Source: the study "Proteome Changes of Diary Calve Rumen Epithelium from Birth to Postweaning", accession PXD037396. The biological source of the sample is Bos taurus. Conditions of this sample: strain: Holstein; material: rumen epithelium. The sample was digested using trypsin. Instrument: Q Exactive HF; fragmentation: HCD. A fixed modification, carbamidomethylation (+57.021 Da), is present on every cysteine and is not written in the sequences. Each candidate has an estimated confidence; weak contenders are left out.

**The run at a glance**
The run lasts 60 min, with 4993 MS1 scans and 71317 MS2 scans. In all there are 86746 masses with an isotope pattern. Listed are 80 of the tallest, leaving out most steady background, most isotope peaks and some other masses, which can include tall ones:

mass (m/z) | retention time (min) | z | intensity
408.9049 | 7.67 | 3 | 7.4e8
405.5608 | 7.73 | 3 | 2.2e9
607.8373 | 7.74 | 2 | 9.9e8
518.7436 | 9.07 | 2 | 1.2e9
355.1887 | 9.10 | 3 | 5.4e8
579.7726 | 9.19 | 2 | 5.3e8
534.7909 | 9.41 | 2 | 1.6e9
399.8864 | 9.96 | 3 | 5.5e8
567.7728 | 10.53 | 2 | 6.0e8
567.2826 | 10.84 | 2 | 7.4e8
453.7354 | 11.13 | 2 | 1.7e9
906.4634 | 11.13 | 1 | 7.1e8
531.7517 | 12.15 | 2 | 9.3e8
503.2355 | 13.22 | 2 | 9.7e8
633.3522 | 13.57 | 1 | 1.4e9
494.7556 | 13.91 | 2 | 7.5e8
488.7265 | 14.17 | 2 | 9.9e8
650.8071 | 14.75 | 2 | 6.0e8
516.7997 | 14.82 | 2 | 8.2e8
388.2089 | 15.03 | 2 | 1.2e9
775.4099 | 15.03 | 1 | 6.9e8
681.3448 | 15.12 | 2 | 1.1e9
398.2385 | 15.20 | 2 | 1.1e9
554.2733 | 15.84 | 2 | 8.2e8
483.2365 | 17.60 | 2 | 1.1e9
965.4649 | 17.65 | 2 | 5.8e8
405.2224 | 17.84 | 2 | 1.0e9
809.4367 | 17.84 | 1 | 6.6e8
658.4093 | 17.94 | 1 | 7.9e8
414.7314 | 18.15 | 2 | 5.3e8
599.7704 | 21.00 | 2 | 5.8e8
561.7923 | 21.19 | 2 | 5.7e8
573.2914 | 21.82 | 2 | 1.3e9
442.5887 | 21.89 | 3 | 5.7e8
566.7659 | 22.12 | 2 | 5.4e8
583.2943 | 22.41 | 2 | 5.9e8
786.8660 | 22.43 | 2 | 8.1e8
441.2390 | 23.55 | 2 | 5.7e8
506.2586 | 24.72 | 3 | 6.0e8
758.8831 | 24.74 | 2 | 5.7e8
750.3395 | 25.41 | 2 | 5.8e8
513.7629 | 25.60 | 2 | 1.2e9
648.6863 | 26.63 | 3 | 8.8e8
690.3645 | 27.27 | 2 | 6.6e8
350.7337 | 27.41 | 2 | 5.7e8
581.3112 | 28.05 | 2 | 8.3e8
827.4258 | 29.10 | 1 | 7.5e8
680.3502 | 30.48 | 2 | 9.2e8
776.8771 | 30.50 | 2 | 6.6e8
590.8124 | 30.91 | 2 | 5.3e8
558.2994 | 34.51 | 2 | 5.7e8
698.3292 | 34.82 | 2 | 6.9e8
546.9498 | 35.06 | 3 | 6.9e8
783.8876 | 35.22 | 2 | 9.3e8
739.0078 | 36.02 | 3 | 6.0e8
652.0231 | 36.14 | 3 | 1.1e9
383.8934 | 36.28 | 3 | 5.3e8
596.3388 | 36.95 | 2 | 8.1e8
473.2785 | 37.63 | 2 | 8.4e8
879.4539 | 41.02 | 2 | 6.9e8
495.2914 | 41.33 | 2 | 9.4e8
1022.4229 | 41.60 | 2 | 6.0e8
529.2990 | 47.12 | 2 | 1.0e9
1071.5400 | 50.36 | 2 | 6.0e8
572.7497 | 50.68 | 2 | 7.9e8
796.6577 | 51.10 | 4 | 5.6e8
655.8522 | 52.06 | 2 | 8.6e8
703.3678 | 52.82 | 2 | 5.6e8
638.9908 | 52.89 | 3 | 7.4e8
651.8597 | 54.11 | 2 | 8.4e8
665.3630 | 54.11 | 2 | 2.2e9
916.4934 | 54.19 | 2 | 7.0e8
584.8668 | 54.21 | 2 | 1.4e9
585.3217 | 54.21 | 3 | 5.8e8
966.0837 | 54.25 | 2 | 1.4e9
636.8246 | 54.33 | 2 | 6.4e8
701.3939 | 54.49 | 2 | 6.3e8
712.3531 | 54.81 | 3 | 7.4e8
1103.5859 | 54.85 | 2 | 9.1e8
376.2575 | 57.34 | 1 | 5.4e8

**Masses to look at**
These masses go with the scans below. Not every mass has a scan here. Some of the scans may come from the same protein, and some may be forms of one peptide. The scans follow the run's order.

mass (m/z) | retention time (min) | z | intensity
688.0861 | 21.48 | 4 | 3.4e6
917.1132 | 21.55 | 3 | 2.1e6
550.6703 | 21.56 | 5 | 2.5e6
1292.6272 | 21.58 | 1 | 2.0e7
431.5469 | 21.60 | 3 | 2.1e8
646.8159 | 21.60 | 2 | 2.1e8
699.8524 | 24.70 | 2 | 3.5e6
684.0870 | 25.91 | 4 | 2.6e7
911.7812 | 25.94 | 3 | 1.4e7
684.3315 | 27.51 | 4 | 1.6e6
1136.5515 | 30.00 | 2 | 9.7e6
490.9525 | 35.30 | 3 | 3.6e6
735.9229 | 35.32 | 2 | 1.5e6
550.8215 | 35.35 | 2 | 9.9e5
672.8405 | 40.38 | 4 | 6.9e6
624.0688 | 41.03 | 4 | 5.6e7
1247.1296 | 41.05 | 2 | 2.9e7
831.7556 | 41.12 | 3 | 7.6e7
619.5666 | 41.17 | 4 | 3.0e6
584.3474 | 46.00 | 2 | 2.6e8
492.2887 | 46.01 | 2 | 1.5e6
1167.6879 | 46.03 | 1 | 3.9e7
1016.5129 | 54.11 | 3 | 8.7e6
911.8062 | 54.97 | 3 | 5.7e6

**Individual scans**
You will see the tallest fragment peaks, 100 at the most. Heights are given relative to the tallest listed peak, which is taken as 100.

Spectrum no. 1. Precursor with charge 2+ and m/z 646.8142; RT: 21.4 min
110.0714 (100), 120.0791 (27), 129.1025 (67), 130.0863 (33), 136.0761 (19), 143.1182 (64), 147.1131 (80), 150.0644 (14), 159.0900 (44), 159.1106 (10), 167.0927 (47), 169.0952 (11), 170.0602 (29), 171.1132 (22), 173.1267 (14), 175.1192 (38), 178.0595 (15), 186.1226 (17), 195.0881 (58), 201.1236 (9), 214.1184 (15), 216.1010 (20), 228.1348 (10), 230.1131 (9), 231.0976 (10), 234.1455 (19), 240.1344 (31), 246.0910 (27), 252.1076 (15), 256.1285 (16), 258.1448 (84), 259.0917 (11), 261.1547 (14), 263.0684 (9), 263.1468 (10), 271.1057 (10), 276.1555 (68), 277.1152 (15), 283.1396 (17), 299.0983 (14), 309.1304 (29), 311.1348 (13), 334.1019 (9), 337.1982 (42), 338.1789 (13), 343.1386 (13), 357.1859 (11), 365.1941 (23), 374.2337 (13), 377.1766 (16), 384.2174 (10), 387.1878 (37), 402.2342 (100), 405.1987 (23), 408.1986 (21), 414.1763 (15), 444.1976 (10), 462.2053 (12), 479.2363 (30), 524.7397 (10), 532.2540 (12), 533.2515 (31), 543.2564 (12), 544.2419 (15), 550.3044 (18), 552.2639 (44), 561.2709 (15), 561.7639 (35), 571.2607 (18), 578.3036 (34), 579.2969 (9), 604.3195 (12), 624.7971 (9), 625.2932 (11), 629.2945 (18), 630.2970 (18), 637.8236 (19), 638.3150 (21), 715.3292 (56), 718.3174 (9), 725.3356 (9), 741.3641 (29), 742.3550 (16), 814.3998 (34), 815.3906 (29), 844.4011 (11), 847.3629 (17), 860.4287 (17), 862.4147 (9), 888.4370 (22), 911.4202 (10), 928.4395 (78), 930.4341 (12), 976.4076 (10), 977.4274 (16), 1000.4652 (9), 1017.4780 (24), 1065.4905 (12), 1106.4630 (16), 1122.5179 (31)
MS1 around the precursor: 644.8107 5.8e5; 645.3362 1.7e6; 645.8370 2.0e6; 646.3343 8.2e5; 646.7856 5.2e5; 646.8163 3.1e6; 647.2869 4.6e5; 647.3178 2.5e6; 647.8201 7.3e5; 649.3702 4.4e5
Possible identities: {"GIGHNVYFEEK": "almost certain, 99%"}
Peak identities: 110.0714 [H immonium] | 120.0791 [F immonium] | 129.1025 [y1-H2O] | 130.0863 [y1-NH3] | 136.0761 [Y immonium] | 143.1182 [a2] | 147.1131 [y1] | 167.0927 [int. GH-CO] | 171.1132 [b2] | 186.1226 [int. NV-CO] | 195.0881 [int. GH] | 214.1184 [int. NV] | 228.1348 [b3] | 231.0976 [int. EE-CO] | 252.1076 [int. HN] | 258.1448 [y2-H2O] | 259.0917 [int. EE] | 276.1555 [y2] | 309.1304 [int. GHN] | 337.1982 [a4] | 365.1941 [b4] | 387.1878 [y3-H2O] | 405.1987 [y3] | 408.1986 [int. GHNV] | 462.2053 [b5-NH3] | 479.2363 [b5] | 524.7397 [y8-NH3 2+] | 533.2515 [y8 2+] | 552.2639 [y4] | 561.2709 [b6-NH3] | 561.7639 [y9 2+] | 578.3036 [b6] | 715.3292 [y5] | 741.3641 [b7] | 814.3998 [y6] | 888.4370 [b8] | 911.4202 [y7-NH3] | 928.4395 [y7] | 1000.4652 [b9-NH3] | 1017.4780 [b9] | 1065.4905 [y8] | 1122.5179 [y9]

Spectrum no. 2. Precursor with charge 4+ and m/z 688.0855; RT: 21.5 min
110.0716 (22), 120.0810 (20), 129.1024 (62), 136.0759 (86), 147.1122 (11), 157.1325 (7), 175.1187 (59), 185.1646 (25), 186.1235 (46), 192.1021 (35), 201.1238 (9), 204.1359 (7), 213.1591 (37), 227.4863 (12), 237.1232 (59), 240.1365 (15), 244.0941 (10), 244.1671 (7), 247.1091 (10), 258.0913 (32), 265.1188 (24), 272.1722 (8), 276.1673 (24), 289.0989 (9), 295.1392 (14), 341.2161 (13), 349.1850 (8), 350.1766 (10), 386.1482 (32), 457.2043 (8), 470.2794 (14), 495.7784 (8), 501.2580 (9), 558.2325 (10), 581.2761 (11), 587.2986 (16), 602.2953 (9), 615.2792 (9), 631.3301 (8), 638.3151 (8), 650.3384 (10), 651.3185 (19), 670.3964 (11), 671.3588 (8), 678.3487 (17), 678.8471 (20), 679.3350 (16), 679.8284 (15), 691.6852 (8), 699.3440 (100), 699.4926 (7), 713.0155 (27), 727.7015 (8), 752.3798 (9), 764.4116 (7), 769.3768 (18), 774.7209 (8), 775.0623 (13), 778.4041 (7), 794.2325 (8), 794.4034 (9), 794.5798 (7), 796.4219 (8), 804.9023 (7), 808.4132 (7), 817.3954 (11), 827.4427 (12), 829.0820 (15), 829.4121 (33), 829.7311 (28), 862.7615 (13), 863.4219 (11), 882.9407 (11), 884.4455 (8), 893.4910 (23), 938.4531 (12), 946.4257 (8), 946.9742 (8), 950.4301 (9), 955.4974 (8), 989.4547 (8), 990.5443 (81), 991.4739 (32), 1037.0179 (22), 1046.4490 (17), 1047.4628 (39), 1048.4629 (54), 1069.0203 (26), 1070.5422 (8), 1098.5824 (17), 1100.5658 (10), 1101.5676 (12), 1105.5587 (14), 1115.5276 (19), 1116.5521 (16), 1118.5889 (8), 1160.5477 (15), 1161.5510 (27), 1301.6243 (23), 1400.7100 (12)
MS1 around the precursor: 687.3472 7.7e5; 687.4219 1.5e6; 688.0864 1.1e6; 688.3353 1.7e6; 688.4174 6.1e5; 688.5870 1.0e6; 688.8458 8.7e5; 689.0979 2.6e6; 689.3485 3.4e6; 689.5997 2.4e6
Possible identities: {"YTYGKPM[+15.9949]QGVAHVSVCQKPYTYR": "almost certain, 99%"}
Peak identities: 110.0716 [H immonium] | 136.0759 [Y immonium] | 175.1187 [y1] | 237.1232 [a2] | 247.1091 [b2-H2O] | 265.1188 [b2] | 349.1850 [int. YGK] | 350.1766 [y5 2+] | 602.2953 [y4] | 651.3185 [y10 2+] | 699.3440 [y5] | 713.0155 [y18 3+] | 769.3768 [y12 2+] | 774.7209 [y20 3+] | 775.0623 [y20 3+ iso1] | 804.9023 [y13 2+] | 827.4427 [y6] | 829.0820 [y21 3+] | 829.4121 [y21 3+ iso1] | 862.7615 [y22 3+] | 882.9407 [y15 2+] | 938.4531 [y16-NH3 2+] | 946.9742 [y16 2+] | 955.4974 [y7] | 1037.0179 [y18-CH4SO 2+] | 1069.0203 [y18 2+] | 1115.5276 [y8] | 1301.6243 [y10] | 1400.7100 [y11]

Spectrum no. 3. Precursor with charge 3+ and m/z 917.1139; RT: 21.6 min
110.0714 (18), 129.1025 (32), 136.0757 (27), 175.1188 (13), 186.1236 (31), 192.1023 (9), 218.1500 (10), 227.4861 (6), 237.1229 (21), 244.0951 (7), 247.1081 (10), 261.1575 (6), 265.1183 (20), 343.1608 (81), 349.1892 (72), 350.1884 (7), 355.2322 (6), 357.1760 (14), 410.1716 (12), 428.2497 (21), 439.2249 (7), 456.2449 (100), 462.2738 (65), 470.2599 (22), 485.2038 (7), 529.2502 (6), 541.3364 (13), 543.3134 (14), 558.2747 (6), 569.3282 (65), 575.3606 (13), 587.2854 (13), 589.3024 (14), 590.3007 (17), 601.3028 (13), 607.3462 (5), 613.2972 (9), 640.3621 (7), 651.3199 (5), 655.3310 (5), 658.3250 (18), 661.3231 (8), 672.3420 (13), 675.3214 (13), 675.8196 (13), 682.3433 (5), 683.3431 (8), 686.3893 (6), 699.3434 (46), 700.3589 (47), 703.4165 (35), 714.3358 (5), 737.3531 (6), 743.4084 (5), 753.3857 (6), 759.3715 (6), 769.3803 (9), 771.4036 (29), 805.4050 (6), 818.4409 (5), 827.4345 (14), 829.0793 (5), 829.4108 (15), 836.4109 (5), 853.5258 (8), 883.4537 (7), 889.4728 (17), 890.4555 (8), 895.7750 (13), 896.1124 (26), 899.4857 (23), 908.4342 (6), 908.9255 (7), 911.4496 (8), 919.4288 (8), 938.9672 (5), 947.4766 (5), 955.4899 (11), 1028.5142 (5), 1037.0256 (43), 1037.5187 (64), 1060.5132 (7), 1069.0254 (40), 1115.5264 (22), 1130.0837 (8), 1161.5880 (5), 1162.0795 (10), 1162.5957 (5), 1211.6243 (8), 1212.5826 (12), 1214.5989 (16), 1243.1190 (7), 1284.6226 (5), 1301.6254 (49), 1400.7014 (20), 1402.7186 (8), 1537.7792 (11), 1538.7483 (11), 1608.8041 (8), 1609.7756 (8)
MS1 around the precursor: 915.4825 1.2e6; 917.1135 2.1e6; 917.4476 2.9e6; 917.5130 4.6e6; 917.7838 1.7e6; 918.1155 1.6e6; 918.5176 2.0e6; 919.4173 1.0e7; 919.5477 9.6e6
Same neutral mass as scan 2, in a different charge state and at about the same time. The peaks in common include scan 2's y7, y8, y10, y10 2+, y11, y12 2+, y18 2+ and y21 3+.
Possible identities: {"YTYGKPM[+15.9949]QGVAHVSVCQKPYTYR": "almost certain, 99%"}
Peak identities: 110.0714 [H immonium] | 136.0757 [Y immonium] | 175.1188 [y1] | 237.1229 [a2] | 247.1081 [b2-H2O] | 265.1183 [b2] | 349.1892 [int. YGK] | 410.1716 [b3-H2O] | 439.2249 [y3] | 485.2038 [b4] | 558.2747 [y8 2+] | 613.2972 [b5] | 651.3199 [y10 2+] | 675.3214 [b12 2+] | 675.8196 [b12 2+ iso1] | 699.3434 [y5] | 759.3715 [b14-H2O 2+] | 769.3803 [y12 2+] | 827.4345 [y6] | 829.0793 [y21 3+] | 895.7750 [precursor-CH4SO 3+] | 896.1124 [precursor-CH4SO 3+ iso1] | 911.4496 [precursor-NH3 3+] | 955.4899 [y7] | 1037.0256 [y18-CH4SO 2+] | 1037.5187 [y18-CH4SO 2+ iso1] | 1060.5132 [y18-NH3 2+] | 1069.0254 [y18 2+] | 1115.5264 [y8] | 1161.5880 [y20 2+] | 1162.0795 [y20 2+ iso1] | 1212.5826 [b11] | 1214.5989 [y9] | 1243.1190 [y21 2+] | 1284.6226 [y10-NH3] | 1301.6254 [y10] | 1400.7014 [y11] | 1537.7792 [y12] | 1608.8041 [y13]

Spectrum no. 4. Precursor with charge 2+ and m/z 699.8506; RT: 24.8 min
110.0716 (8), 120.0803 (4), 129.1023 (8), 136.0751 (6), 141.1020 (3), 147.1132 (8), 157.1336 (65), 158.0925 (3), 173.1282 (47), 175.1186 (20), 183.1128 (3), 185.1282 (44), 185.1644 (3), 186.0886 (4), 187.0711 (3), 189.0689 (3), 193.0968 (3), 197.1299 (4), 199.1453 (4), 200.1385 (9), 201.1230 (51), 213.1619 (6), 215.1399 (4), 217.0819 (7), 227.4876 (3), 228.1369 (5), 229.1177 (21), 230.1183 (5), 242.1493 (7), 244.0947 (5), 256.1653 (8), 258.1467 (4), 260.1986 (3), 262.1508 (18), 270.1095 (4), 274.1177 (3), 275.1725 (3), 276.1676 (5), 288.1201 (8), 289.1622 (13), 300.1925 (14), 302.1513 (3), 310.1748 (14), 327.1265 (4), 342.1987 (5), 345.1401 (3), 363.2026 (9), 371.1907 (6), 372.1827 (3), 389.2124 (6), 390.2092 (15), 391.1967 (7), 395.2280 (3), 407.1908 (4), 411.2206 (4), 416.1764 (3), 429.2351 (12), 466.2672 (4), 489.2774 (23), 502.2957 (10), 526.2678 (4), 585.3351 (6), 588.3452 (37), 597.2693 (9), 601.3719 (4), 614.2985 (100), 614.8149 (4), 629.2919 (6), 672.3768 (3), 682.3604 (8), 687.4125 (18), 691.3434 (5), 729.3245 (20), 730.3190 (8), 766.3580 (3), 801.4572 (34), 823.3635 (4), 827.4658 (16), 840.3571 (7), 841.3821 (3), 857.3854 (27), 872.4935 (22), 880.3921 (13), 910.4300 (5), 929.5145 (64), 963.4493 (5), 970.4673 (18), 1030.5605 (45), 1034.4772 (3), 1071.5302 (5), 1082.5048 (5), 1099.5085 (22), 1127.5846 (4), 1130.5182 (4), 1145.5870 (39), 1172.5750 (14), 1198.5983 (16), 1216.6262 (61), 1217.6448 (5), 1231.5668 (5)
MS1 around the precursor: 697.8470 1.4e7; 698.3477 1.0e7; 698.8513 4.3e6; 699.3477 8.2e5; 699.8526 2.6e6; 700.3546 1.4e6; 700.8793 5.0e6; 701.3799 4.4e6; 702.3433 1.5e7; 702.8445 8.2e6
Possible identities: {"SIVELQDPNNNR": "almost certain, 99%"}
Peak identities: 158.0925 [y1-NH3] | 173.1282 [a2] | 175.1186 [y1] | 183.1128 [b2-H2O] | 201.1230 [b2] | 289.1622 [y2] | 300.1925 [b3] | 327.1265 [int. DPN] | 342.1987 [int. IVE] | 371.1907 [int. ELQ] | 411.2206 [b4-H2O] | 429.2351 [b4] | 597.2693 [y5-NH3] | 614.2985 [y5] | 691.3434 [precursor-NH3 2+] | 729.3245 [y6] | 840.3571 [y7-NH3] | 857.3854 [y7] | 970.4673 [y8] | 1099.5085 [y9]

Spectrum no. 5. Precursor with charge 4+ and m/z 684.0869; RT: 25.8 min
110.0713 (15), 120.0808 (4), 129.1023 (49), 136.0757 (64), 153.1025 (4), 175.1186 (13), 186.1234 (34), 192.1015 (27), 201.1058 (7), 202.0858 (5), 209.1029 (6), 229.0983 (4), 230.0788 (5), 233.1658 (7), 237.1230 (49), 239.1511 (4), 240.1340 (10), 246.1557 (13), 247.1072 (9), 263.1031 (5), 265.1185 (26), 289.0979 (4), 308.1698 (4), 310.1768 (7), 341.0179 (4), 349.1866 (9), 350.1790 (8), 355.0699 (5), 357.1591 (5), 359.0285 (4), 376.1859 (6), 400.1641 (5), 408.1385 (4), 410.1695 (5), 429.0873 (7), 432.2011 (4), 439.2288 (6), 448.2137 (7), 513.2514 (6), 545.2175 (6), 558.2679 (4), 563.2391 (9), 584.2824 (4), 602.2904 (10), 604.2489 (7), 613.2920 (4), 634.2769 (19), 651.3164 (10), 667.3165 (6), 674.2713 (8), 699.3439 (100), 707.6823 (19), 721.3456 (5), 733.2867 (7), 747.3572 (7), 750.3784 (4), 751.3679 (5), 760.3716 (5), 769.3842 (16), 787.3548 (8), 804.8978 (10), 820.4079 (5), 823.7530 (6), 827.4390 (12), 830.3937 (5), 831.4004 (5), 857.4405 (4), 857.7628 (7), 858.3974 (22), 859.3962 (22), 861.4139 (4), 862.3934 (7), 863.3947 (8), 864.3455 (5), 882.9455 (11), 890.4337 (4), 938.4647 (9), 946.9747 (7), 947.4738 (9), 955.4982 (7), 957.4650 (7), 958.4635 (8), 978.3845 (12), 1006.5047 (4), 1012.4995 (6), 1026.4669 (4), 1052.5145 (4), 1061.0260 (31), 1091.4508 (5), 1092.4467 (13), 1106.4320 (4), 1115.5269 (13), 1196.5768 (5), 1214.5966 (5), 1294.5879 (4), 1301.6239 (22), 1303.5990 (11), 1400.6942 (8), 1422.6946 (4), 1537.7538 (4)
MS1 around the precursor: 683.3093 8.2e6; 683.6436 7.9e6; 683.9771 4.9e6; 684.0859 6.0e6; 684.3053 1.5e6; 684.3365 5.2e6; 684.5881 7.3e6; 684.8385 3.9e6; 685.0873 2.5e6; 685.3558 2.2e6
Compared with scan 2, the neutral mass is about 15.99 Da lighter. The peaks in common include scan 2's y8, y10, y10 2+, y11, y12 2+, y13 2+, y15 2+ and y16 2+. Shifted by that mass, divided by the ion's charge: that scan's y18 2+ to 1061.0260, y18 3+ to 707.6823, y21 3+ to 823.7530.
Possible identities: {"YTYGKPMQGVAHVSVCQKPYTYR": "almost certain, 99%"}
Peak identities: 110.0713 [H immonium] | 136.0757 [Y immonium] | 175.1186 [y1] | 186.1234 [int. GK] | 201.1058 [int. PM-CO] | 209.1029 [int. AH] | 229.0983 [int. PM] | 237.1230 [a2] | 247.1072 [b2-H2O] | 265.1185 [b2] | 289.0979 [int. CQ] | 308.1698 [int. VAH] | 349.1866 [int. YGK] | 350.1790 [y5 2+] | 357.1591 [int. PMQ] | 410.1695 [b3-H2O] | 439.2288 [y3] | 513.2514 [y12 3+] | 558.2679 [y8 2+] | 584.2824 [y4-H2O] | 602.2904 [y4] | 613.2920 [b5] | 651.3164 [y10 2+] | 667.3165 [b12 2+] | 699.3439 [y5] | 707.6823 [y18 3+] | 750.3784 [y19 3+] | 751.3679 [b14-H2O 2+] | 760.3716 [b14 2+] | 769.3842 [y12 2+] | 804.8978 [y13 2+] | 823.7530 [y21 3+] | 827.4390 [y6] | 882.9455 [y15 2+] | 938.4647 [y7-NH3] | 946.9747 [y16 2+] | 947.4738 [y16 2+ iso1] | 955.4982 [y7] | 1012.4995 [y17 2+] | 1026.4669 [b9] | 1052.5145 [y18-NH3 2+] | 1061.0260 [y18 2+] | 1115.5269 [y8] | 1196.5768 [b11] | 1214.5966 [y9] | 1301.6239 [y10] | 1400.6942 [y11] | 1537.7538 [y12]
Likely interfering peptide: GDRSEELAVNDDLADSDAR (3+, m/z 683.30): 246.1557 [y2] | 448.2137 [y4] | 563.2391 [y5] | 634.2769 [y6] | 674.2713 [b6] | 747.3572 [y7] | 787.3548 [b7] | 858.3974 [b8] | 862.3934 [y8] | 957.4650 [b9] | 1091.4508 [y10]

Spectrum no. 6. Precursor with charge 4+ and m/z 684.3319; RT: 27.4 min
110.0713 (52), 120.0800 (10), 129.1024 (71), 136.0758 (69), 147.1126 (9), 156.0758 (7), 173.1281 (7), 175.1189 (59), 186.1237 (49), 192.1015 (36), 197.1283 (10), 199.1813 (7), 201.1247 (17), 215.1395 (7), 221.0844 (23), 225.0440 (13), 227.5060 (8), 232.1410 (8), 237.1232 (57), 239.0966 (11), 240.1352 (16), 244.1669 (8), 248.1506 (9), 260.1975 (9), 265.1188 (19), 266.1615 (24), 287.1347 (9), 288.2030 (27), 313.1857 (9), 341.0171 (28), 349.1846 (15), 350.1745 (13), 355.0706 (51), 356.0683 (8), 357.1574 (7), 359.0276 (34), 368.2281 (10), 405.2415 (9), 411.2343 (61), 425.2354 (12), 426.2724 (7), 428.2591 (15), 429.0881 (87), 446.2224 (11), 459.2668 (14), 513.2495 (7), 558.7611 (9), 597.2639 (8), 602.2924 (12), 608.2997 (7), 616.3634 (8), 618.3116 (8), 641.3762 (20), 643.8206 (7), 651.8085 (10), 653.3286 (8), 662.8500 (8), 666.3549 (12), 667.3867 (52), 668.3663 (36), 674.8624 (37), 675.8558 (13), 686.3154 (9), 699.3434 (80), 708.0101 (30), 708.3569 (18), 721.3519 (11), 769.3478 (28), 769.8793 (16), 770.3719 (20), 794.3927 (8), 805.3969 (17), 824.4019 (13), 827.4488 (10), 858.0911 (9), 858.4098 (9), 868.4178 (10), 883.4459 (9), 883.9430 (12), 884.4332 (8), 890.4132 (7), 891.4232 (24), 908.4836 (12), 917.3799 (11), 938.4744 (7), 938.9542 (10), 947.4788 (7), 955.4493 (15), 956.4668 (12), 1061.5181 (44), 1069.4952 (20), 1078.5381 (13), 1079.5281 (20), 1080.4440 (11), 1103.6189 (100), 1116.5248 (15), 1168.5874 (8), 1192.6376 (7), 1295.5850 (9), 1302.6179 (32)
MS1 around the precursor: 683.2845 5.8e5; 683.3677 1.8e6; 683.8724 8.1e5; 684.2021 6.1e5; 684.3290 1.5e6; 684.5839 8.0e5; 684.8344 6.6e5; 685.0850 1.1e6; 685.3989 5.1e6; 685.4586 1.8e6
Against scan 5, the neutral mass is about 0.98 Da heavier. The peaks in common include scan 5's b2, y1, y4, y5, y5 2+ and y6. Moved by the same mass, divided by the ion's charge: scan 5's y7 to 956.4668, y8 to 1116.5248, y8 2+ to 558.7611, y10 to 1302.6179, y10 2+ to 651.8085.
Possible identities: {"YTYGKPMQGVAHVSVCQ[+0.9840]KPYTYR": "almost certain, 99%"}
Peak identities: 110.0713 [H immonium] | 136.0758 [Y immonium] | 175.1189 [y1] | 237.1232 [a2] | 265.1188 [b2] | 350.1745 [y5 2+] | 357.1574 [int. PMQ] | 513.2495 [int. PMQGV] | 558.7611 [y8 2+] | 602.2924 [y4] | 608.2997 [y9 2+] | 618.3116 [y21 4+] | 651.8085 [y10 2+] | 699.3434 [y5] | 708.0101 [y18 3+] | 769.8793 [y12 2+] | 805.3969 [y13 2+] | 827.4488 [y6] | 883.4459 [y15 2+] | 883.9430 [y15 2+ iso1] | 938.4744 [y7-H2O] | 938.9542 [y16-NH3 2+] | 947.4788 [y16 2+] | 956.4668 [y7] | 1061.5181 [y18 2+] | 1116.5248 [y8] | 1302.6179 [y10]

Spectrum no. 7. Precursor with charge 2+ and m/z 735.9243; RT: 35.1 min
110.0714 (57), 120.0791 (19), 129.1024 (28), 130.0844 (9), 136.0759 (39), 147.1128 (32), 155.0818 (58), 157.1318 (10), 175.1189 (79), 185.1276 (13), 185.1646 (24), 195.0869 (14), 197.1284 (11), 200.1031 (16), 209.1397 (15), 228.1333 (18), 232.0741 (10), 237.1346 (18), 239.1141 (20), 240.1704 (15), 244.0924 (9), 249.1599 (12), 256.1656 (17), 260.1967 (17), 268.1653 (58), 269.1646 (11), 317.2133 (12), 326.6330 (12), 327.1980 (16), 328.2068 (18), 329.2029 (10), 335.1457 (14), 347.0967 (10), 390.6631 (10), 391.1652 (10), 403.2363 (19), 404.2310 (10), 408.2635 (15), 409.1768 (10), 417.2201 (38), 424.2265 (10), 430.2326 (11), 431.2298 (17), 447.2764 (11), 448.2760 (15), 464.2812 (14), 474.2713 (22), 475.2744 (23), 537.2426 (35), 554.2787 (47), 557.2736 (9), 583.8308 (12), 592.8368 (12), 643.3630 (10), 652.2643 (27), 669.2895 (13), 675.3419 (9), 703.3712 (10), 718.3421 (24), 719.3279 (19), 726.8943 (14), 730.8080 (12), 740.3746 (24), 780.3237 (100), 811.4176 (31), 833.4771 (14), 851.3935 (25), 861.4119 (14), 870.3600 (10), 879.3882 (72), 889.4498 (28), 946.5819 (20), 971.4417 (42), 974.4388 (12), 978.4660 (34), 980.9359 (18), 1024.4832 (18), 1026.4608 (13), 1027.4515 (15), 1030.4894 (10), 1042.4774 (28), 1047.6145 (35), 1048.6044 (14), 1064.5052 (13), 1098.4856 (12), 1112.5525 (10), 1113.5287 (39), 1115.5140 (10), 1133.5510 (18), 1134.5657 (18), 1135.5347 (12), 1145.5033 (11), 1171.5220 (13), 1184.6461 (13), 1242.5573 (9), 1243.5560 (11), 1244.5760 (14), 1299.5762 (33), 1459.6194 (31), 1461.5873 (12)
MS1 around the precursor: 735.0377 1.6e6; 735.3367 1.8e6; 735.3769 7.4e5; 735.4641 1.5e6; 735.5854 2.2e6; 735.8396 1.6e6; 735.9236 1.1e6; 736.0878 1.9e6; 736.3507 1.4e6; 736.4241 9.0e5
Possible identities: {"GKTHTLLQQFGLK": "highly likely, 90%"}
Peak identities: 110.0714 [H immonium] | 120.0791 [F immonium] | 129.1024 [y1-H2O] | 130.0844 [y1-NH3] | 147.1128 [y1] | 260.1967 [y2] | 269.1646 [b3-H2O] | 317.2133 [y3] | 424.2265 [b4] | 464.2812 [y4] | 583.8308 [y10-H2O 2+] | 592.8368 [y10 2+] | 643.3630 [y11 2+] | 703.3712 [y6-NH3] | 833.4771 [y7] | 946.5819 [y8] | 1047.6145 [y9]

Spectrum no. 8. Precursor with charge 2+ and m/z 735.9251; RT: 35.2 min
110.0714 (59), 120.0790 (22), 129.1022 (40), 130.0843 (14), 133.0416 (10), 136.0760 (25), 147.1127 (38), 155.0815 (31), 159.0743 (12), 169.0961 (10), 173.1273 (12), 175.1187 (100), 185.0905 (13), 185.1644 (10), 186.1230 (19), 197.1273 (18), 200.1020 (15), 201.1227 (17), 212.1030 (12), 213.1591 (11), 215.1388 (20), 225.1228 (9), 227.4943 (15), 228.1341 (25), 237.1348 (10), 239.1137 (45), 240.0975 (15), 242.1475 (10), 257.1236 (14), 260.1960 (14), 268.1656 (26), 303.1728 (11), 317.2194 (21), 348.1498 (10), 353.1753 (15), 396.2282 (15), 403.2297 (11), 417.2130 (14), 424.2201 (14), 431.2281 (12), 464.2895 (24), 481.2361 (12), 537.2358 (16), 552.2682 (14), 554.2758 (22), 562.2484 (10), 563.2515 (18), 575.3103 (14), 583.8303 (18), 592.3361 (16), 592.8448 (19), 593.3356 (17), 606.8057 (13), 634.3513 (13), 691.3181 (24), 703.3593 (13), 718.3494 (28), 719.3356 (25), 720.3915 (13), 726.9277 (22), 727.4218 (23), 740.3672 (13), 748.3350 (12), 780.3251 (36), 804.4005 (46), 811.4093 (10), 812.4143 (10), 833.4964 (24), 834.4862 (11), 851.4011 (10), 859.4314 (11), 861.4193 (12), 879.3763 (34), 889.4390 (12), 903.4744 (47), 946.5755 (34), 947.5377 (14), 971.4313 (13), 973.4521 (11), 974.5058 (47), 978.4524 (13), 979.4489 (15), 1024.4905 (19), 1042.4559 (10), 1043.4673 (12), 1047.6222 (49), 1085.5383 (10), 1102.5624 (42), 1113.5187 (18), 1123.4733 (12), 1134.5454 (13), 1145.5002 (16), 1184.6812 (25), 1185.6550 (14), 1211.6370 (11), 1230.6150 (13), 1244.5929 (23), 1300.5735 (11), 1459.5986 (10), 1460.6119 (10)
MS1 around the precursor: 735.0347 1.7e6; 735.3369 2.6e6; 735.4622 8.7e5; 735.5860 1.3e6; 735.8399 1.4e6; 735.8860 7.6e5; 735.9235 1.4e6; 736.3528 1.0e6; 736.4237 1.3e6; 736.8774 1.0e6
The same precursor as scan 7 and at about the same time. Recurring here: scan 7's y1, y2, y3, y4, y7, y8, y9 and y10 2+.
Possible identities: {"GKTHTLLQQFGLK": "almost certain, 99%"}
Peak identities: 110.0714 [H immonium] | 120.0790 [F immonium] | 129.1022 [y1-H2O] | 130.0843 [y1-NH3] | 147.1127 [y1] | 169.0961 [b2-NH3] | 186.1230 [b2] | 260.1960 [y2] | 317.2194 [y3] | 464.2895 [y4] | 575.3103 [y5-NH3] | 583.8303 [y10-H2O 2+] | 592.3361 [y5] | 592.8448 [y10 2+] | 634.3513 [y11-H2O 2+] | 720.3915 [y6] | 726.9277 [precursor-H2O 2+] | 727.4218 [precursor-NH3 2+] | 833.4964 [y7] | 946.5755 [y8] | 1047.6222 [y9] | 1184.6812 [y10] | 1211.6370 [b11]

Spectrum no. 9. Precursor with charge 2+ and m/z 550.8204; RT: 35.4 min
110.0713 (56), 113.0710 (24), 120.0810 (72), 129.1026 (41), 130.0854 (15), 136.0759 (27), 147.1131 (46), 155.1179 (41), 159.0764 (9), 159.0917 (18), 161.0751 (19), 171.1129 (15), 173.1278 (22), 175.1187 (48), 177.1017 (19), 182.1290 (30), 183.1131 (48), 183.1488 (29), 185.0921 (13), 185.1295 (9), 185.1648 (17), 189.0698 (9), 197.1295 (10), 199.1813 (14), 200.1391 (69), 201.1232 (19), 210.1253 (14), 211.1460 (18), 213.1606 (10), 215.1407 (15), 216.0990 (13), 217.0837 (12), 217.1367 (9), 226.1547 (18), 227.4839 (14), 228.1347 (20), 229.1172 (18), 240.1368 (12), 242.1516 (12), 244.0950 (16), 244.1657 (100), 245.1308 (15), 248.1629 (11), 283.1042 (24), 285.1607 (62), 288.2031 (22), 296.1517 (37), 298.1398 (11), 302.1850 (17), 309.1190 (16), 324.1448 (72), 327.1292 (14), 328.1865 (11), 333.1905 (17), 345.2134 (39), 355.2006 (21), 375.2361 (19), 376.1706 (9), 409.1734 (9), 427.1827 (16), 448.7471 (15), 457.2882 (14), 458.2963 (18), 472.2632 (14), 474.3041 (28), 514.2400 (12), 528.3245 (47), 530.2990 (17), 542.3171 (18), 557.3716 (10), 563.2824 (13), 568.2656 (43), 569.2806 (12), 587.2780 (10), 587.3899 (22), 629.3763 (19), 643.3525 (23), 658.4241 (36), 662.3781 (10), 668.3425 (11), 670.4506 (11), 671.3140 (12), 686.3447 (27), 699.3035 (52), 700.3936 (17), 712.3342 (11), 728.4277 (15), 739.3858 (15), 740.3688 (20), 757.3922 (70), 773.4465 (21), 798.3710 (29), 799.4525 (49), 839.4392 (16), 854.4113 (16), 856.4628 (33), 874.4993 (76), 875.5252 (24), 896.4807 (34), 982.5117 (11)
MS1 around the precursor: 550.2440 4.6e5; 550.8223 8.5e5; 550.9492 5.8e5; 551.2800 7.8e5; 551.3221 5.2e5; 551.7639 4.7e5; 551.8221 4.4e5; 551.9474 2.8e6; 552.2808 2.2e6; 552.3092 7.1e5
Possible identities: {"[+26.0157]-FKVEVVEPK": "more likely than not, 80%"}
Peak identities: 120.0810 [F immonium] | 129.1026 [y1-H2O] | 130.0854 [y1-NH3] | 147.1131 [y1] | 226.1547 [y2-H2O] | 244.1657 [y2] | 285.1607 [b2-NH3] | 302.1850 [b2] | 355.2006 [y3-H2O] | 530.2990 [b4] | 542.3171 [precursor-NH3 2+] | 629.3763 [b5] | 700.3936 [y6] | 728.4277 [b6] | 799.4525 [y7]

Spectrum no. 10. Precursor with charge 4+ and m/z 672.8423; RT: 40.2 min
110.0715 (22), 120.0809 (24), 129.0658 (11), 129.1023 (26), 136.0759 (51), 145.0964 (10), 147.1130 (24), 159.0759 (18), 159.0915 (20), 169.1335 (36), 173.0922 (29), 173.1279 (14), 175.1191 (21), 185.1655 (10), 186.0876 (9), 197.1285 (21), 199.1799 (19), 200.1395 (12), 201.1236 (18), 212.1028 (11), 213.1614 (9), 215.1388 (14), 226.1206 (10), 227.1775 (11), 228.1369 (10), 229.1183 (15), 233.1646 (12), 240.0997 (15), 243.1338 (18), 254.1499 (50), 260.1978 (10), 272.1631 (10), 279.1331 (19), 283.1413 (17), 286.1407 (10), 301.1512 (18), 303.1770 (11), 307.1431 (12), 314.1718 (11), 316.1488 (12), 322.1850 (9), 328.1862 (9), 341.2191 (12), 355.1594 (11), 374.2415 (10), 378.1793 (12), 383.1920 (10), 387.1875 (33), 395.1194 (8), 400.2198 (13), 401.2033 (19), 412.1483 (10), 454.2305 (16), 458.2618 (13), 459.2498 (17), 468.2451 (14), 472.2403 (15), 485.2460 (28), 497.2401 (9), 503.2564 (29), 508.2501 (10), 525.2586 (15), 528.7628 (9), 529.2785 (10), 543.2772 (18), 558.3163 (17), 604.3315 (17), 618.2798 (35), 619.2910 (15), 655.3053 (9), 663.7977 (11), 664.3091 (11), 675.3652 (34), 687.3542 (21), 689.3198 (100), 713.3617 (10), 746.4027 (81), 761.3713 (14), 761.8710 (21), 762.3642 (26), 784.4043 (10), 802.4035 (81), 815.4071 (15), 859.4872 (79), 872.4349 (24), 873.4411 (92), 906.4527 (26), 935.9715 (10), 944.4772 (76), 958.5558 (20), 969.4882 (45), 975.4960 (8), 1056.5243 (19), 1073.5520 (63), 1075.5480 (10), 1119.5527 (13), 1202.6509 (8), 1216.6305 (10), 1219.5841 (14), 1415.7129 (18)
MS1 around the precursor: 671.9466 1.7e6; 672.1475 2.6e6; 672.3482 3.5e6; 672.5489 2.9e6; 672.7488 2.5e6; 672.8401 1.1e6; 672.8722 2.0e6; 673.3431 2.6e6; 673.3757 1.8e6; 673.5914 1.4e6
Possible identities: {"QQNGIFIQTDKPVYSPGQEVHFR": "almost certain, 99%"}
Peak identities: 110.0715 [H immonium] | 120.0809 [F immonium] | 136.0759 [Y immonium] | 175.1191 [y1] | 240.0997 [b2-NH3] | 283.1413 [int. PGQ] | 322.1850 [y2] | 374.2415 [int. IFI] | 459.2498 [y3] | 485.2460 [y8 2+] | 528.7628 [y9 2+] | 558.3163 [y4] | 687.3542 [y5] | 784.4043 [b7-NH3] | 815.4071 [y6] | 872.4349 [y7] | 935.9715 [y16-NH3 2+] | 944.4772 [y16 2+] | 969.4882 [y8] | 1056.5243 [y9] | 1216.6305 [y21 2+] | 1219.5841 [y10] | 1415.7129 [y12]

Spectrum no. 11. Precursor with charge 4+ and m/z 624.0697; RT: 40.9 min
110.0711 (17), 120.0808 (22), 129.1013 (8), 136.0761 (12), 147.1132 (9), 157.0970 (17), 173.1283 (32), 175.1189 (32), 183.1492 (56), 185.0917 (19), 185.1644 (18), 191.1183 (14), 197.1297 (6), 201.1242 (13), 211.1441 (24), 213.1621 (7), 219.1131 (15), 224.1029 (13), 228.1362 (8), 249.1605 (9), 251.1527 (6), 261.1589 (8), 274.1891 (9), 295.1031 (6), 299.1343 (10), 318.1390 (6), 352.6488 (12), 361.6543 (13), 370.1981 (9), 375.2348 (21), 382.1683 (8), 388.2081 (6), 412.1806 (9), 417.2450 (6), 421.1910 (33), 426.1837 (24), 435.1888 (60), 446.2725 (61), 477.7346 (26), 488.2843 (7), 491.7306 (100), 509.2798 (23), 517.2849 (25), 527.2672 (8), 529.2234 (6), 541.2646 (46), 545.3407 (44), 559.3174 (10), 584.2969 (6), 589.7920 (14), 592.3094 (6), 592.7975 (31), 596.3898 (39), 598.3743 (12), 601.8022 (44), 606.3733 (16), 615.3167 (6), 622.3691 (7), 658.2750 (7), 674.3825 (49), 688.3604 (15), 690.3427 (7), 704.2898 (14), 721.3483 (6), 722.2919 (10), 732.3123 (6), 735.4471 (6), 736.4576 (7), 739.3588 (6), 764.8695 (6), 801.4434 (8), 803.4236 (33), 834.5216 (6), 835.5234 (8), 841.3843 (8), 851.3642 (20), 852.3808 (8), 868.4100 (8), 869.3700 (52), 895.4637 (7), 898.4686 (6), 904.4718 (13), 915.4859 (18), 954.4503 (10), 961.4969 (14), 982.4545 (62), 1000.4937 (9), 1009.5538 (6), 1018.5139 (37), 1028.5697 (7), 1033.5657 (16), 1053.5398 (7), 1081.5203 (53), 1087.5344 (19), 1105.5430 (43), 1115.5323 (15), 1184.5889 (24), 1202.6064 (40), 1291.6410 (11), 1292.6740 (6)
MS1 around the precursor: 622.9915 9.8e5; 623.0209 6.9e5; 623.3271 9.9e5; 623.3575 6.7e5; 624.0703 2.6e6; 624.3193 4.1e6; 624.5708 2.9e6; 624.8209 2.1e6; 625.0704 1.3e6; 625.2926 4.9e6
Possible identities: {"HLHCSSFLVPLPSGGTEEVATVR": "almost certain, 99%"}
Peak identities: 110.0711 [H immonium] | 120.0808 [F immonium] | 157.0970 [int. PS-CO] | 173.1283 [int. TV-CO] | 175.1189 [y1] | 183.1492 [int. PL-CO] | 185.0917 [int. PS] | 197.1297 [int. VP] | 201.1242 [int. TV] | 211.1441 [int. PL] | 251.1527 [b2] | 261.1589 [int. FL] | 274.1891 [y2] | 299.1343 [int. PSGG] | 318.1390 [b5 2+] | 352.6488 [b6-H2O 2+] | 361.6543 [b6 2+] | 370.1981 [b3-H2O] | 375.2348 [y3] | 388.2081 [b3] | 426.1837 [b7-H2O 2+] | 435.1888 [b7 2+] | 446.2725 [y4] | 491.7306 [b8 2+] | 527.2672 [y20 4+] | 529.2234 [int. PSGGTE] | 541.2646 [b9 2+] | 545.3407 [y5] | 589.7920 [b10 2+] | 592.7975 [y12-H2O 2+] | 601.8022 [y12 2+] | 674.3825 [y6] | 704.2898 [b6-H2O] | 803.4236 [y7] | 851.3642 [b7-H2O] | 869.3700 [b7] | 904.4718 [y8] | 961.4969 [y9] | 982.4545 [b8] | 1018.5139 [y10] | 1081.5203 [b9] | 1087.5344 [y11-H2O] | 1105.5430 [y11] | 1184.5889 [y12-H2O] | 1202.6064 [y12]
Likely interfering peptide: YLQGTGSVAGVVLLPAGHK (3+, m/z 623.02): 147.1132 [y1] | 509.2798 [y5] | 622.3691 [y6] | 735.4471 [y7] | 834.5216 [y8]

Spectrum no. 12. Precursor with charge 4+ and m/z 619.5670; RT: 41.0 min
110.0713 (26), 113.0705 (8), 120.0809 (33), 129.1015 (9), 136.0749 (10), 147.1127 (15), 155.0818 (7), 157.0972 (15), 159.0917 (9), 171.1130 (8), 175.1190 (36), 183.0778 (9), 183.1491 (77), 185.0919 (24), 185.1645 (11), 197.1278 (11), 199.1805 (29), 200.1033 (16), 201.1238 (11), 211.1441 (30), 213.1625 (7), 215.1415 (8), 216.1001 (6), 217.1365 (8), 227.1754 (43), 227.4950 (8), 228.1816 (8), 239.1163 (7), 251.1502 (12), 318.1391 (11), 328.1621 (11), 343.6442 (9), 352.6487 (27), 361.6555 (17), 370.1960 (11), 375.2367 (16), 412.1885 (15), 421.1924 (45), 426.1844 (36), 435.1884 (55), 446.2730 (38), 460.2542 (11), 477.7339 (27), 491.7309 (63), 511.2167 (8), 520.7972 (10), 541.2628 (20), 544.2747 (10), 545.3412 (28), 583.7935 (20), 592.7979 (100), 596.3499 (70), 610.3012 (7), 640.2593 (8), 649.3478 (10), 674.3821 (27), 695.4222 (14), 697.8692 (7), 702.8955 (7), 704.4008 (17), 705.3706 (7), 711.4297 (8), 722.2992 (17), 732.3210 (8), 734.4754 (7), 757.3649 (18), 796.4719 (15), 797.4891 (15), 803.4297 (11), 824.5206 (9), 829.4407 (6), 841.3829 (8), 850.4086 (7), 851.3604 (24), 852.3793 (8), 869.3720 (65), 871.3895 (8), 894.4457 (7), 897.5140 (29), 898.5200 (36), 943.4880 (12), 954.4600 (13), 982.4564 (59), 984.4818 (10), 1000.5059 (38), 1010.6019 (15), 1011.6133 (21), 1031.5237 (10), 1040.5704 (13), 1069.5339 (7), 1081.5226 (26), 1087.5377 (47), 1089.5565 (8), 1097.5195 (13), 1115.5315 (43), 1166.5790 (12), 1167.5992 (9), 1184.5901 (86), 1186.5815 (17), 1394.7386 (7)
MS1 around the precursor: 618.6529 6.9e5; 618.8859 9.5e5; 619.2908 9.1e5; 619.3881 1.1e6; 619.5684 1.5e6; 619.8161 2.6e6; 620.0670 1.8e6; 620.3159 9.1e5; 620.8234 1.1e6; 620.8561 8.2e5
Possible identities: no confident match

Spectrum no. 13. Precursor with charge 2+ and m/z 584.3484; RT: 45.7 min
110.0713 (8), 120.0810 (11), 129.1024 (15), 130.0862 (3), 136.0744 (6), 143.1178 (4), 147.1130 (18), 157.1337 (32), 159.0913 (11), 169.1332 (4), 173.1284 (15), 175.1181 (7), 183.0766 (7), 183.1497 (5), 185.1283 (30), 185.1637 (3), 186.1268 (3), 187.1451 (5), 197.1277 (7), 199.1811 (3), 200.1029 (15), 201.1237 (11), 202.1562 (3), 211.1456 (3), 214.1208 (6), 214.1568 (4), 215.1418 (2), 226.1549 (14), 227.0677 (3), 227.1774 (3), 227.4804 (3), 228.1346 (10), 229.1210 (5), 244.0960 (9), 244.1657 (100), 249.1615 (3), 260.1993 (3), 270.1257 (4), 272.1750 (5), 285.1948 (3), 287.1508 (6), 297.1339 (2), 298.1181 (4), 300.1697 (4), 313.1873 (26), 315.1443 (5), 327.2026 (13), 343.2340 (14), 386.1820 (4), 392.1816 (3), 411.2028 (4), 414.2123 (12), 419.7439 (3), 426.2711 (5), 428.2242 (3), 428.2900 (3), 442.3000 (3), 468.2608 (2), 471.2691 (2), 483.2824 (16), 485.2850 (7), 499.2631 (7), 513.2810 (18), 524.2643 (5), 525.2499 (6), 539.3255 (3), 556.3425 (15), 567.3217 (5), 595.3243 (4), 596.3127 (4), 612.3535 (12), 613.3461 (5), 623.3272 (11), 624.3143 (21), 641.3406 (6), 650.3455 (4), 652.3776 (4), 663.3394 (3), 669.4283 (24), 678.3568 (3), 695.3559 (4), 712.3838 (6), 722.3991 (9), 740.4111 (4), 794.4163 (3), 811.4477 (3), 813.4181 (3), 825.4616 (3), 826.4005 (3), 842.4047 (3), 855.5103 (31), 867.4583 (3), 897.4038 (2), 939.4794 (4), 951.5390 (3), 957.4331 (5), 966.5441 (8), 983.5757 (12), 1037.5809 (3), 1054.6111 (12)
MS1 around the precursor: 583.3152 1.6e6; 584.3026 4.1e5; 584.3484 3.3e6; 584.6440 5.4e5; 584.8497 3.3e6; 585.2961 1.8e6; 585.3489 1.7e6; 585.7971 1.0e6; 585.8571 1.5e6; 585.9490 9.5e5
Possible identities: {"IAQWLNVVPK": "almost certain, 99%"}
Peak identities: 129.1024 [y1-H2O] | 130.0862 [y1-NH3] | 147.1130 [y1] | 157.1337 [a2] | 159.0913 [W immonium] | 169.1332 [int. VP-CO] | 185.1283 [b2] | 197.1277 [int. VP] | 200.1029 [int. AQ] | 214.1208 [int. NV] | 226.1549 [y2-H2O] | 228.1346 [int. LN] | 244.1657 [y2] | 272.1750 [int. WL-CO] | 285.1948 [a3] | 287.1508 [int. QW-CO] | 300.1697 [int. WL] | 313.1873 [b3] | 315.1443 [int. QW] | 327.2026 [int. LNV] | 343.2340 [y3] | 386.1820 [int. AQW] | 414.2123 [int. WLN] | 419.7439 [y7-NH3 2+] | 426.2711 [int. LNVV] | 442.3000 [y4] | 471.2691 [a4] | 499.2631 [b4] | 513.2810 [int. WLNV] | 539.3255 [y5-NH3] | 556.3425 [y5] | 595.3243 [b5-NH3] | 612.3535 [b5] | 669.4283 [y6] | 825.4616 [b7] | 855.5103 [y7] | 966.5441 [y8-NH3] | 983.5757 [y8] | 1037.5809 [y9-NH3] | 1054.6111 [y9]

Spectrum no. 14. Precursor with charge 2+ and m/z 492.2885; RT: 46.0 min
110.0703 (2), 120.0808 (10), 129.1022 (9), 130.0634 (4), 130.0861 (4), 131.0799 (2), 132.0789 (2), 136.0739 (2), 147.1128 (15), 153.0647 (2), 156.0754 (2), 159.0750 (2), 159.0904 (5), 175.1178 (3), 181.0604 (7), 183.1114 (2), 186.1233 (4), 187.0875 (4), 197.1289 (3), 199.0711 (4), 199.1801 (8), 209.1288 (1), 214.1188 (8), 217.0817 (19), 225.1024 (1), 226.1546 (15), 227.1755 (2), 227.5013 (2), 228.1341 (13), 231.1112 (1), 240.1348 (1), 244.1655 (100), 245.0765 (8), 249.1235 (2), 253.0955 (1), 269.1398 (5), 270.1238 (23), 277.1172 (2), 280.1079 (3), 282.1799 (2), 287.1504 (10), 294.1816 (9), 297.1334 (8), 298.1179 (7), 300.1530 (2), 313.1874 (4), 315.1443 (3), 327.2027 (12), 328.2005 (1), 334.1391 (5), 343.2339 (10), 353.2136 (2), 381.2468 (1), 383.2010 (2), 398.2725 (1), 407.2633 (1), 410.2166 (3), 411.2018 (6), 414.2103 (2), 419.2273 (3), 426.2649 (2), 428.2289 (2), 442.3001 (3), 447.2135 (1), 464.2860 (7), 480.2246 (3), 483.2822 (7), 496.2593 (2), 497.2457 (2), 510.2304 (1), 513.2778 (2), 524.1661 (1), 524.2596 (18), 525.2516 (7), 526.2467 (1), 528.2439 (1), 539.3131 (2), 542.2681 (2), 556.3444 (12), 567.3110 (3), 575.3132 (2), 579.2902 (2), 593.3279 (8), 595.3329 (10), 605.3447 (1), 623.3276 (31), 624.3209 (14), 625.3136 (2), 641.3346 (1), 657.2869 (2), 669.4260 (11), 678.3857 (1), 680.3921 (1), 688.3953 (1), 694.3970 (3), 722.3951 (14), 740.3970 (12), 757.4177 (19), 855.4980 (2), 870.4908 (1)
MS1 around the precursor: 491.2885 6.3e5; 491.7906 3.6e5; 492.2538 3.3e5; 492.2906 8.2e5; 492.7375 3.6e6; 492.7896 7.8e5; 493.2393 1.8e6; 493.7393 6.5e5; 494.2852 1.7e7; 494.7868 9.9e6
Compared with scan 13, the neutral mass is about 184.12 Da lighter. The two peak together, so the shorter may have broken off the longer in the ion source. Shared peaks include that scan's y1, y2, y3, y4, y5, y6 and y7. Moved by the same mass: scan 13's b4 to 315.1443 (b2 here), b5 to 428.2289 (b3 here), b7 to 641.3346 (b5 here).
Possible identities: {"QWLNVVPK": "almost certain, 99%"}
Peak identities: 129.1022 [y1-H2O] | 130.0861 [y1-NH3] | 147.1128 [y1] | 159.0904 [W immonium] | 186.1233 [int. NV-CO] | 197.1289 [int. VP] | 214.1188 [int. NV] | 226.1546 [y2-H2O] | 228.1341 [int. LN] | 244.1655 [y2] | 287.1504 [a2] | 297.1334 [b2-H2O] | 298.1179 [b2-NH3] | 313.1874 [int. NVV] | 315.1443 [b2] | 327.2027 [int. LNV] | 343.2339 [y3] | 410.2166 [b3-H2O] | 411.2018 [b3-NH3] | 414.2103 [int. WLN] | 428.2289 [b3] | 442.3001 [y4] | 483.2822 [precursor-H2O 2+] | 513.2778 [int. WLNV] | 524.2596 [b4-H2O] | 525.2516 [b4-NH3] | 539.3131 [y5-NH3] | 542.2681 [b4] | 556.3444 [y5] | 623.3276 [b5-H2O] | 624.3209 [b5-NH3] | 641.3346 [b5] | 669.4260 [y6] | 722.3951 [b6-H2O] | 740.3970 [b6] | 855.4980 [y7]

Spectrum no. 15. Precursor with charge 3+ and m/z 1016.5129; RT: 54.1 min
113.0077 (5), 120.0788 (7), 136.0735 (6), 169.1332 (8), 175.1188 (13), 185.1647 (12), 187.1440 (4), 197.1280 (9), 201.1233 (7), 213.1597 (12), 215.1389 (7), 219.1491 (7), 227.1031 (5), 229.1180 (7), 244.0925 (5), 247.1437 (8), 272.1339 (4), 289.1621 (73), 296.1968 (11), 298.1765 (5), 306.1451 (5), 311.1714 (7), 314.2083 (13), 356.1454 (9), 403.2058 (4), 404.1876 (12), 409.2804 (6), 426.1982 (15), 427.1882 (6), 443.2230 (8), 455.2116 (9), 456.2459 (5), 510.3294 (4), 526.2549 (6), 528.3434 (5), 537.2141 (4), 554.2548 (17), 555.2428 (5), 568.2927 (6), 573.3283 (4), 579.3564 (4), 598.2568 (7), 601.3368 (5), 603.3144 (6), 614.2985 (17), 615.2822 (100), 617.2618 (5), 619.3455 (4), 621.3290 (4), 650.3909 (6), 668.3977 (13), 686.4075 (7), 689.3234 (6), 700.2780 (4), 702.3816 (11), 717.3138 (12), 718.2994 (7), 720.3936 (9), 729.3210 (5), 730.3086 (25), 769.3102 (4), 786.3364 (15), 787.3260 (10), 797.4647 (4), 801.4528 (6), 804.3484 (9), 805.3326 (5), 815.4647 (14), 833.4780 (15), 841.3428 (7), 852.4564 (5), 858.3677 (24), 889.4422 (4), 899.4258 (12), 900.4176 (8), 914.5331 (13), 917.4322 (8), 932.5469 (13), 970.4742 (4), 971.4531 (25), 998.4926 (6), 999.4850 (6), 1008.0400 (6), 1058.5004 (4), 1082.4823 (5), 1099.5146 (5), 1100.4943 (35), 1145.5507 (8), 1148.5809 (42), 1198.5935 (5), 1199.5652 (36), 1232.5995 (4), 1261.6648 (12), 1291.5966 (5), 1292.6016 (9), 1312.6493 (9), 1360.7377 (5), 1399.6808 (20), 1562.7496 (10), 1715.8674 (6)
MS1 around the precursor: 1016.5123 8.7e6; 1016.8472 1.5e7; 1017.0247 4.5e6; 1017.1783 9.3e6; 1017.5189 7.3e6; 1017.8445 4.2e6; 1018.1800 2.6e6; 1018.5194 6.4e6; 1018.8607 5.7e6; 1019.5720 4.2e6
Possible identities: {"IVTLTSAFVPVNDQYSIVELQDPNN[+0.9840]NR": "highly likely, 95%"}
Peak identities: 120.0788 [F immonium] | 136.0735 [Y immonium] | 169.1332 [int. VP-CO] | 175.1188 [y1] | 185.1647 [a2] | 187.1440 [int. TL-CO] | 197.1280 [int. VP] | 201.1233 [int. VT] | 213.1597 [b2] | 215.1389 [int. TL] | 219.1491 [int. FV-CO] | 229.1180 [int. VE] | 244.0925 [int. DQ] | 247.1437 [int. FV] | 272.1339 [y2-NH3] | 289.1621 [y2] | 296.1968 [b3-H2O] | 306.1451 [int. SAF] | 311.1714 [int. PVN] | 314.2083 [b3] | 404.1876 [y3] | 409.2804 [b4-H2O] | 426.1982 [int. PVND] | 510.3294 [b5-H2O] | 528.3434 [b5] | 554.2548 [int. PVNDQ] | 598.2568 [y5-NH3] | 615.2822 [y5] | 668.3977 [b7-H2O] | 686.4075 [b7] | 730.3086 [y6] | 815.4647 [b8-H2O] | 833.4780 [b8] | 841.3428 [y7-NH3] | 858.3677 [y7] | 914.5331 [b9-H2O] | 932.5469 [b9] | 971.4531 [y8] | 1058.5004 [y18 2+] | 1082.4823 [y9-H2O] | 1099.5146 [y19-NH3 2+] | 1100.4943 [y9] | 1199.5652 [y10] | 1312.6493 [y11] | 1399.6808 [y12] | 1562.7496 [y13]

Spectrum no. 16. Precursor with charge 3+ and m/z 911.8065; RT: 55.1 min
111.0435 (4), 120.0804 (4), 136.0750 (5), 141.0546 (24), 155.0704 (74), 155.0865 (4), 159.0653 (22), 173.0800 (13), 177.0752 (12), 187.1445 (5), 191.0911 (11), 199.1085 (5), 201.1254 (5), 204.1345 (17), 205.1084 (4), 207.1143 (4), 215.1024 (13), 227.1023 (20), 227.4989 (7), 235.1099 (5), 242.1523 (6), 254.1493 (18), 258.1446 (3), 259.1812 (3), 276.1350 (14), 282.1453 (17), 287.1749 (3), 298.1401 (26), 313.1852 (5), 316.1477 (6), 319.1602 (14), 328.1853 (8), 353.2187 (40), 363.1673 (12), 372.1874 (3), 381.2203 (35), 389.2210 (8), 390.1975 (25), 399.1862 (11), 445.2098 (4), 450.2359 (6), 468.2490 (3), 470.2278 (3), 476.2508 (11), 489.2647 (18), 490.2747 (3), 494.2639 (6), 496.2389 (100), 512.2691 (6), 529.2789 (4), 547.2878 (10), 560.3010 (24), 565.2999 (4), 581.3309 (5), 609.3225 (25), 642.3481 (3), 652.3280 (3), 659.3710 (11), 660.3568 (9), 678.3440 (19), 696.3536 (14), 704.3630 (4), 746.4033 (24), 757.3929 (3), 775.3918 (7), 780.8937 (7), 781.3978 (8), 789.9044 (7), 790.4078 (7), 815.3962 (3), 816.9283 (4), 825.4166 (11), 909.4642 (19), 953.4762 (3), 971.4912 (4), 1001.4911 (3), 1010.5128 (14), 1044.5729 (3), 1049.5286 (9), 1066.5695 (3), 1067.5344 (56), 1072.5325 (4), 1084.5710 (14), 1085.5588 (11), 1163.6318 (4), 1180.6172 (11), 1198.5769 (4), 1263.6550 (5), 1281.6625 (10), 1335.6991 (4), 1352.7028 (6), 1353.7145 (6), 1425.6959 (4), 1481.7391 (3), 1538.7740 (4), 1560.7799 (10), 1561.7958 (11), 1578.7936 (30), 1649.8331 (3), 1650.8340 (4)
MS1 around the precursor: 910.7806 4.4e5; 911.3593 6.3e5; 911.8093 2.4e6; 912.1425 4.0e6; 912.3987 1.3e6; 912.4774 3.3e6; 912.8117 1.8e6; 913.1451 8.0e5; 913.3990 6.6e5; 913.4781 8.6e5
Possible identities: {"[-17.0265]-QGIVDLSFQLAPEATLGTYSVAVADGK": "almost certain, 99%"}
Peak identities: 120.0804 [F immonium] | 136.0750 [Y immonium] | 199.1085 [int. PE-CO] | 204.1345 [y2] | 215.1024 [int. VD] | 227.1023 [int. PE] | 254.1493 [a3] | 258.1446 [int. SVA] | 276.1350 [int. FQ] | 282.1453 [b3] | 298.1401 [int. APE] | 313.1852 [int. QLA] | 316.1477 [int. DLS] | 319.1602 [y3] | 328.1853 [int. IVD] | 363.1673 [int. SFQ] | 372.1874 [y4-H2O] | 390.1975 [y4] | 399.1862 [int. PEAT] | 476.2508 [int. LSFQ] | 489.2647 [y5] | 496.2389 [b5] | 512.2691 [int. PEATL] | 560.3010 [y6] | 581.3309 [a6] | 609.3225 [b6] | 642.3481 [y7-NH3] | 659.3710 [y7] | 678.3440 [b7-H2O] | 696.3536 [b7] | 746.4033 [y8] | 780.8937 [y16-H2O 2+] | 781.3978 [y16-H2O 2+ iso1] | 789.9044 [y16 2+] | 790.4078 [y16 2+ iso1] | 825.4166 [y17 2+] | 909.4642 [y9] | 953.4762 [b9-H2O] | 1010.5128 [y10] | 1049.5286 [y11-H2O] | 1067.5344 [y11] | 1084.5710 [b10] | 1180.6172 [y12] | 1263.6550 [y13-H2O] | 1281.6625 [y13] | 1352.7028 [y14] | 1353.7145 [y14 iso1] | 1481.7391 [y15] | 1560.7799 [y16-H2O] | 1561.7958 [y16-H2O iso1] | 1578.7936 [y16] | 1649.8331 [y17] | 1650.8340 [y17 iso1]

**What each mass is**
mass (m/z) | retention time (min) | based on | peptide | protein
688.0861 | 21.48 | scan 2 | YTYGKPM[+15.9949]QGVAHVSVCQKPYTYR | A2ML1
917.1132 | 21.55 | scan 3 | YTYGKPM[+15.9949]QGVAHVSVCQKPYTYR | A2ML1
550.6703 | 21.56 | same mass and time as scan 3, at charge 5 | YTYGKPM[+15.9949]QGVAHVSVCQKPYTYR | A2ML1
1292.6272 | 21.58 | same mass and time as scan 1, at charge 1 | GIGHNVYFEEK | A2ML1
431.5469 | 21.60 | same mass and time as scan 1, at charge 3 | GIGHNVYFEEK | A2ML1
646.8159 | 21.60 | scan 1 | GIGHNVYFEEK | A2ML1
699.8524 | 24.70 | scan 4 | SIVELQDPNNNR | A2ML1
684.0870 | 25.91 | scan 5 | YTYGKPMQGVAHVSVCQKPYTYR | A2ML1
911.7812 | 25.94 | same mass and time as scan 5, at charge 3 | YTYGKPMQGVAHVSVCQKPYTYR | A2ML1
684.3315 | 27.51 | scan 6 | YTYGKPMQGVAHVSVCQ[+0.9840]KPYTYR | A2ML1
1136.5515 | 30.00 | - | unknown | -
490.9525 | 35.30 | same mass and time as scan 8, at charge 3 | GKTHTLLQQFGLK | A2ML1
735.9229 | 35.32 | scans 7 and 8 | GKTHTLLQQFGLK | A2ML1
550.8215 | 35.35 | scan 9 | [+26.0157]-FKVEVVEPK (uncertain) | A2ML1, if the peptide is right
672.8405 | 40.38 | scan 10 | QQNGIFIQTDKPVYSPGQEVHFR | A2ML1
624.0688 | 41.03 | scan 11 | HLHCSSFLVPLPSGGTEEVATVR | A2ML1
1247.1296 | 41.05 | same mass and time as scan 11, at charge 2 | HLHCSSFLVPLPSGGTEEVATVR | A2ML1
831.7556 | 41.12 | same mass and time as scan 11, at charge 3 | HLHCSSFLVPLPSGGTEEVATVR | A2ML1
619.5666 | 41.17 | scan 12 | unknown | -
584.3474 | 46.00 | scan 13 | IAQWLNVVPK | A2ML1
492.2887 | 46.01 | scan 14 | QWLNVVPK | A2ML1
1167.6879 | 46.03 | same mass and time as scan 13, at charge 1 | IAQWLNVVPK | A2ML1
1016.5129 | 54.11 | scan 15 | IVTLTSAFVPVNDQYSIVELQDPNN[+0.9840]NR | A2ML1
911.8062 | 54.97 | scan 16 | [-17.0265]-QGIVDLSFQLAPEATLGTYSVAVADGK | A2ML1

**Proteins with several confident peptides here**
- Scans 1, 2, 3, 4, 5, 6, 7, 8, 10, 11, 13, 14, 15 and 16: 10 peptides of Alpha-2-macroglobulin like 1 (A2ML1, F1MB32). These scans cover residues 62-74, 77-99, 102-112, 120-206 and 246-268 of its 1458 residues. Scan 9 may belong here too.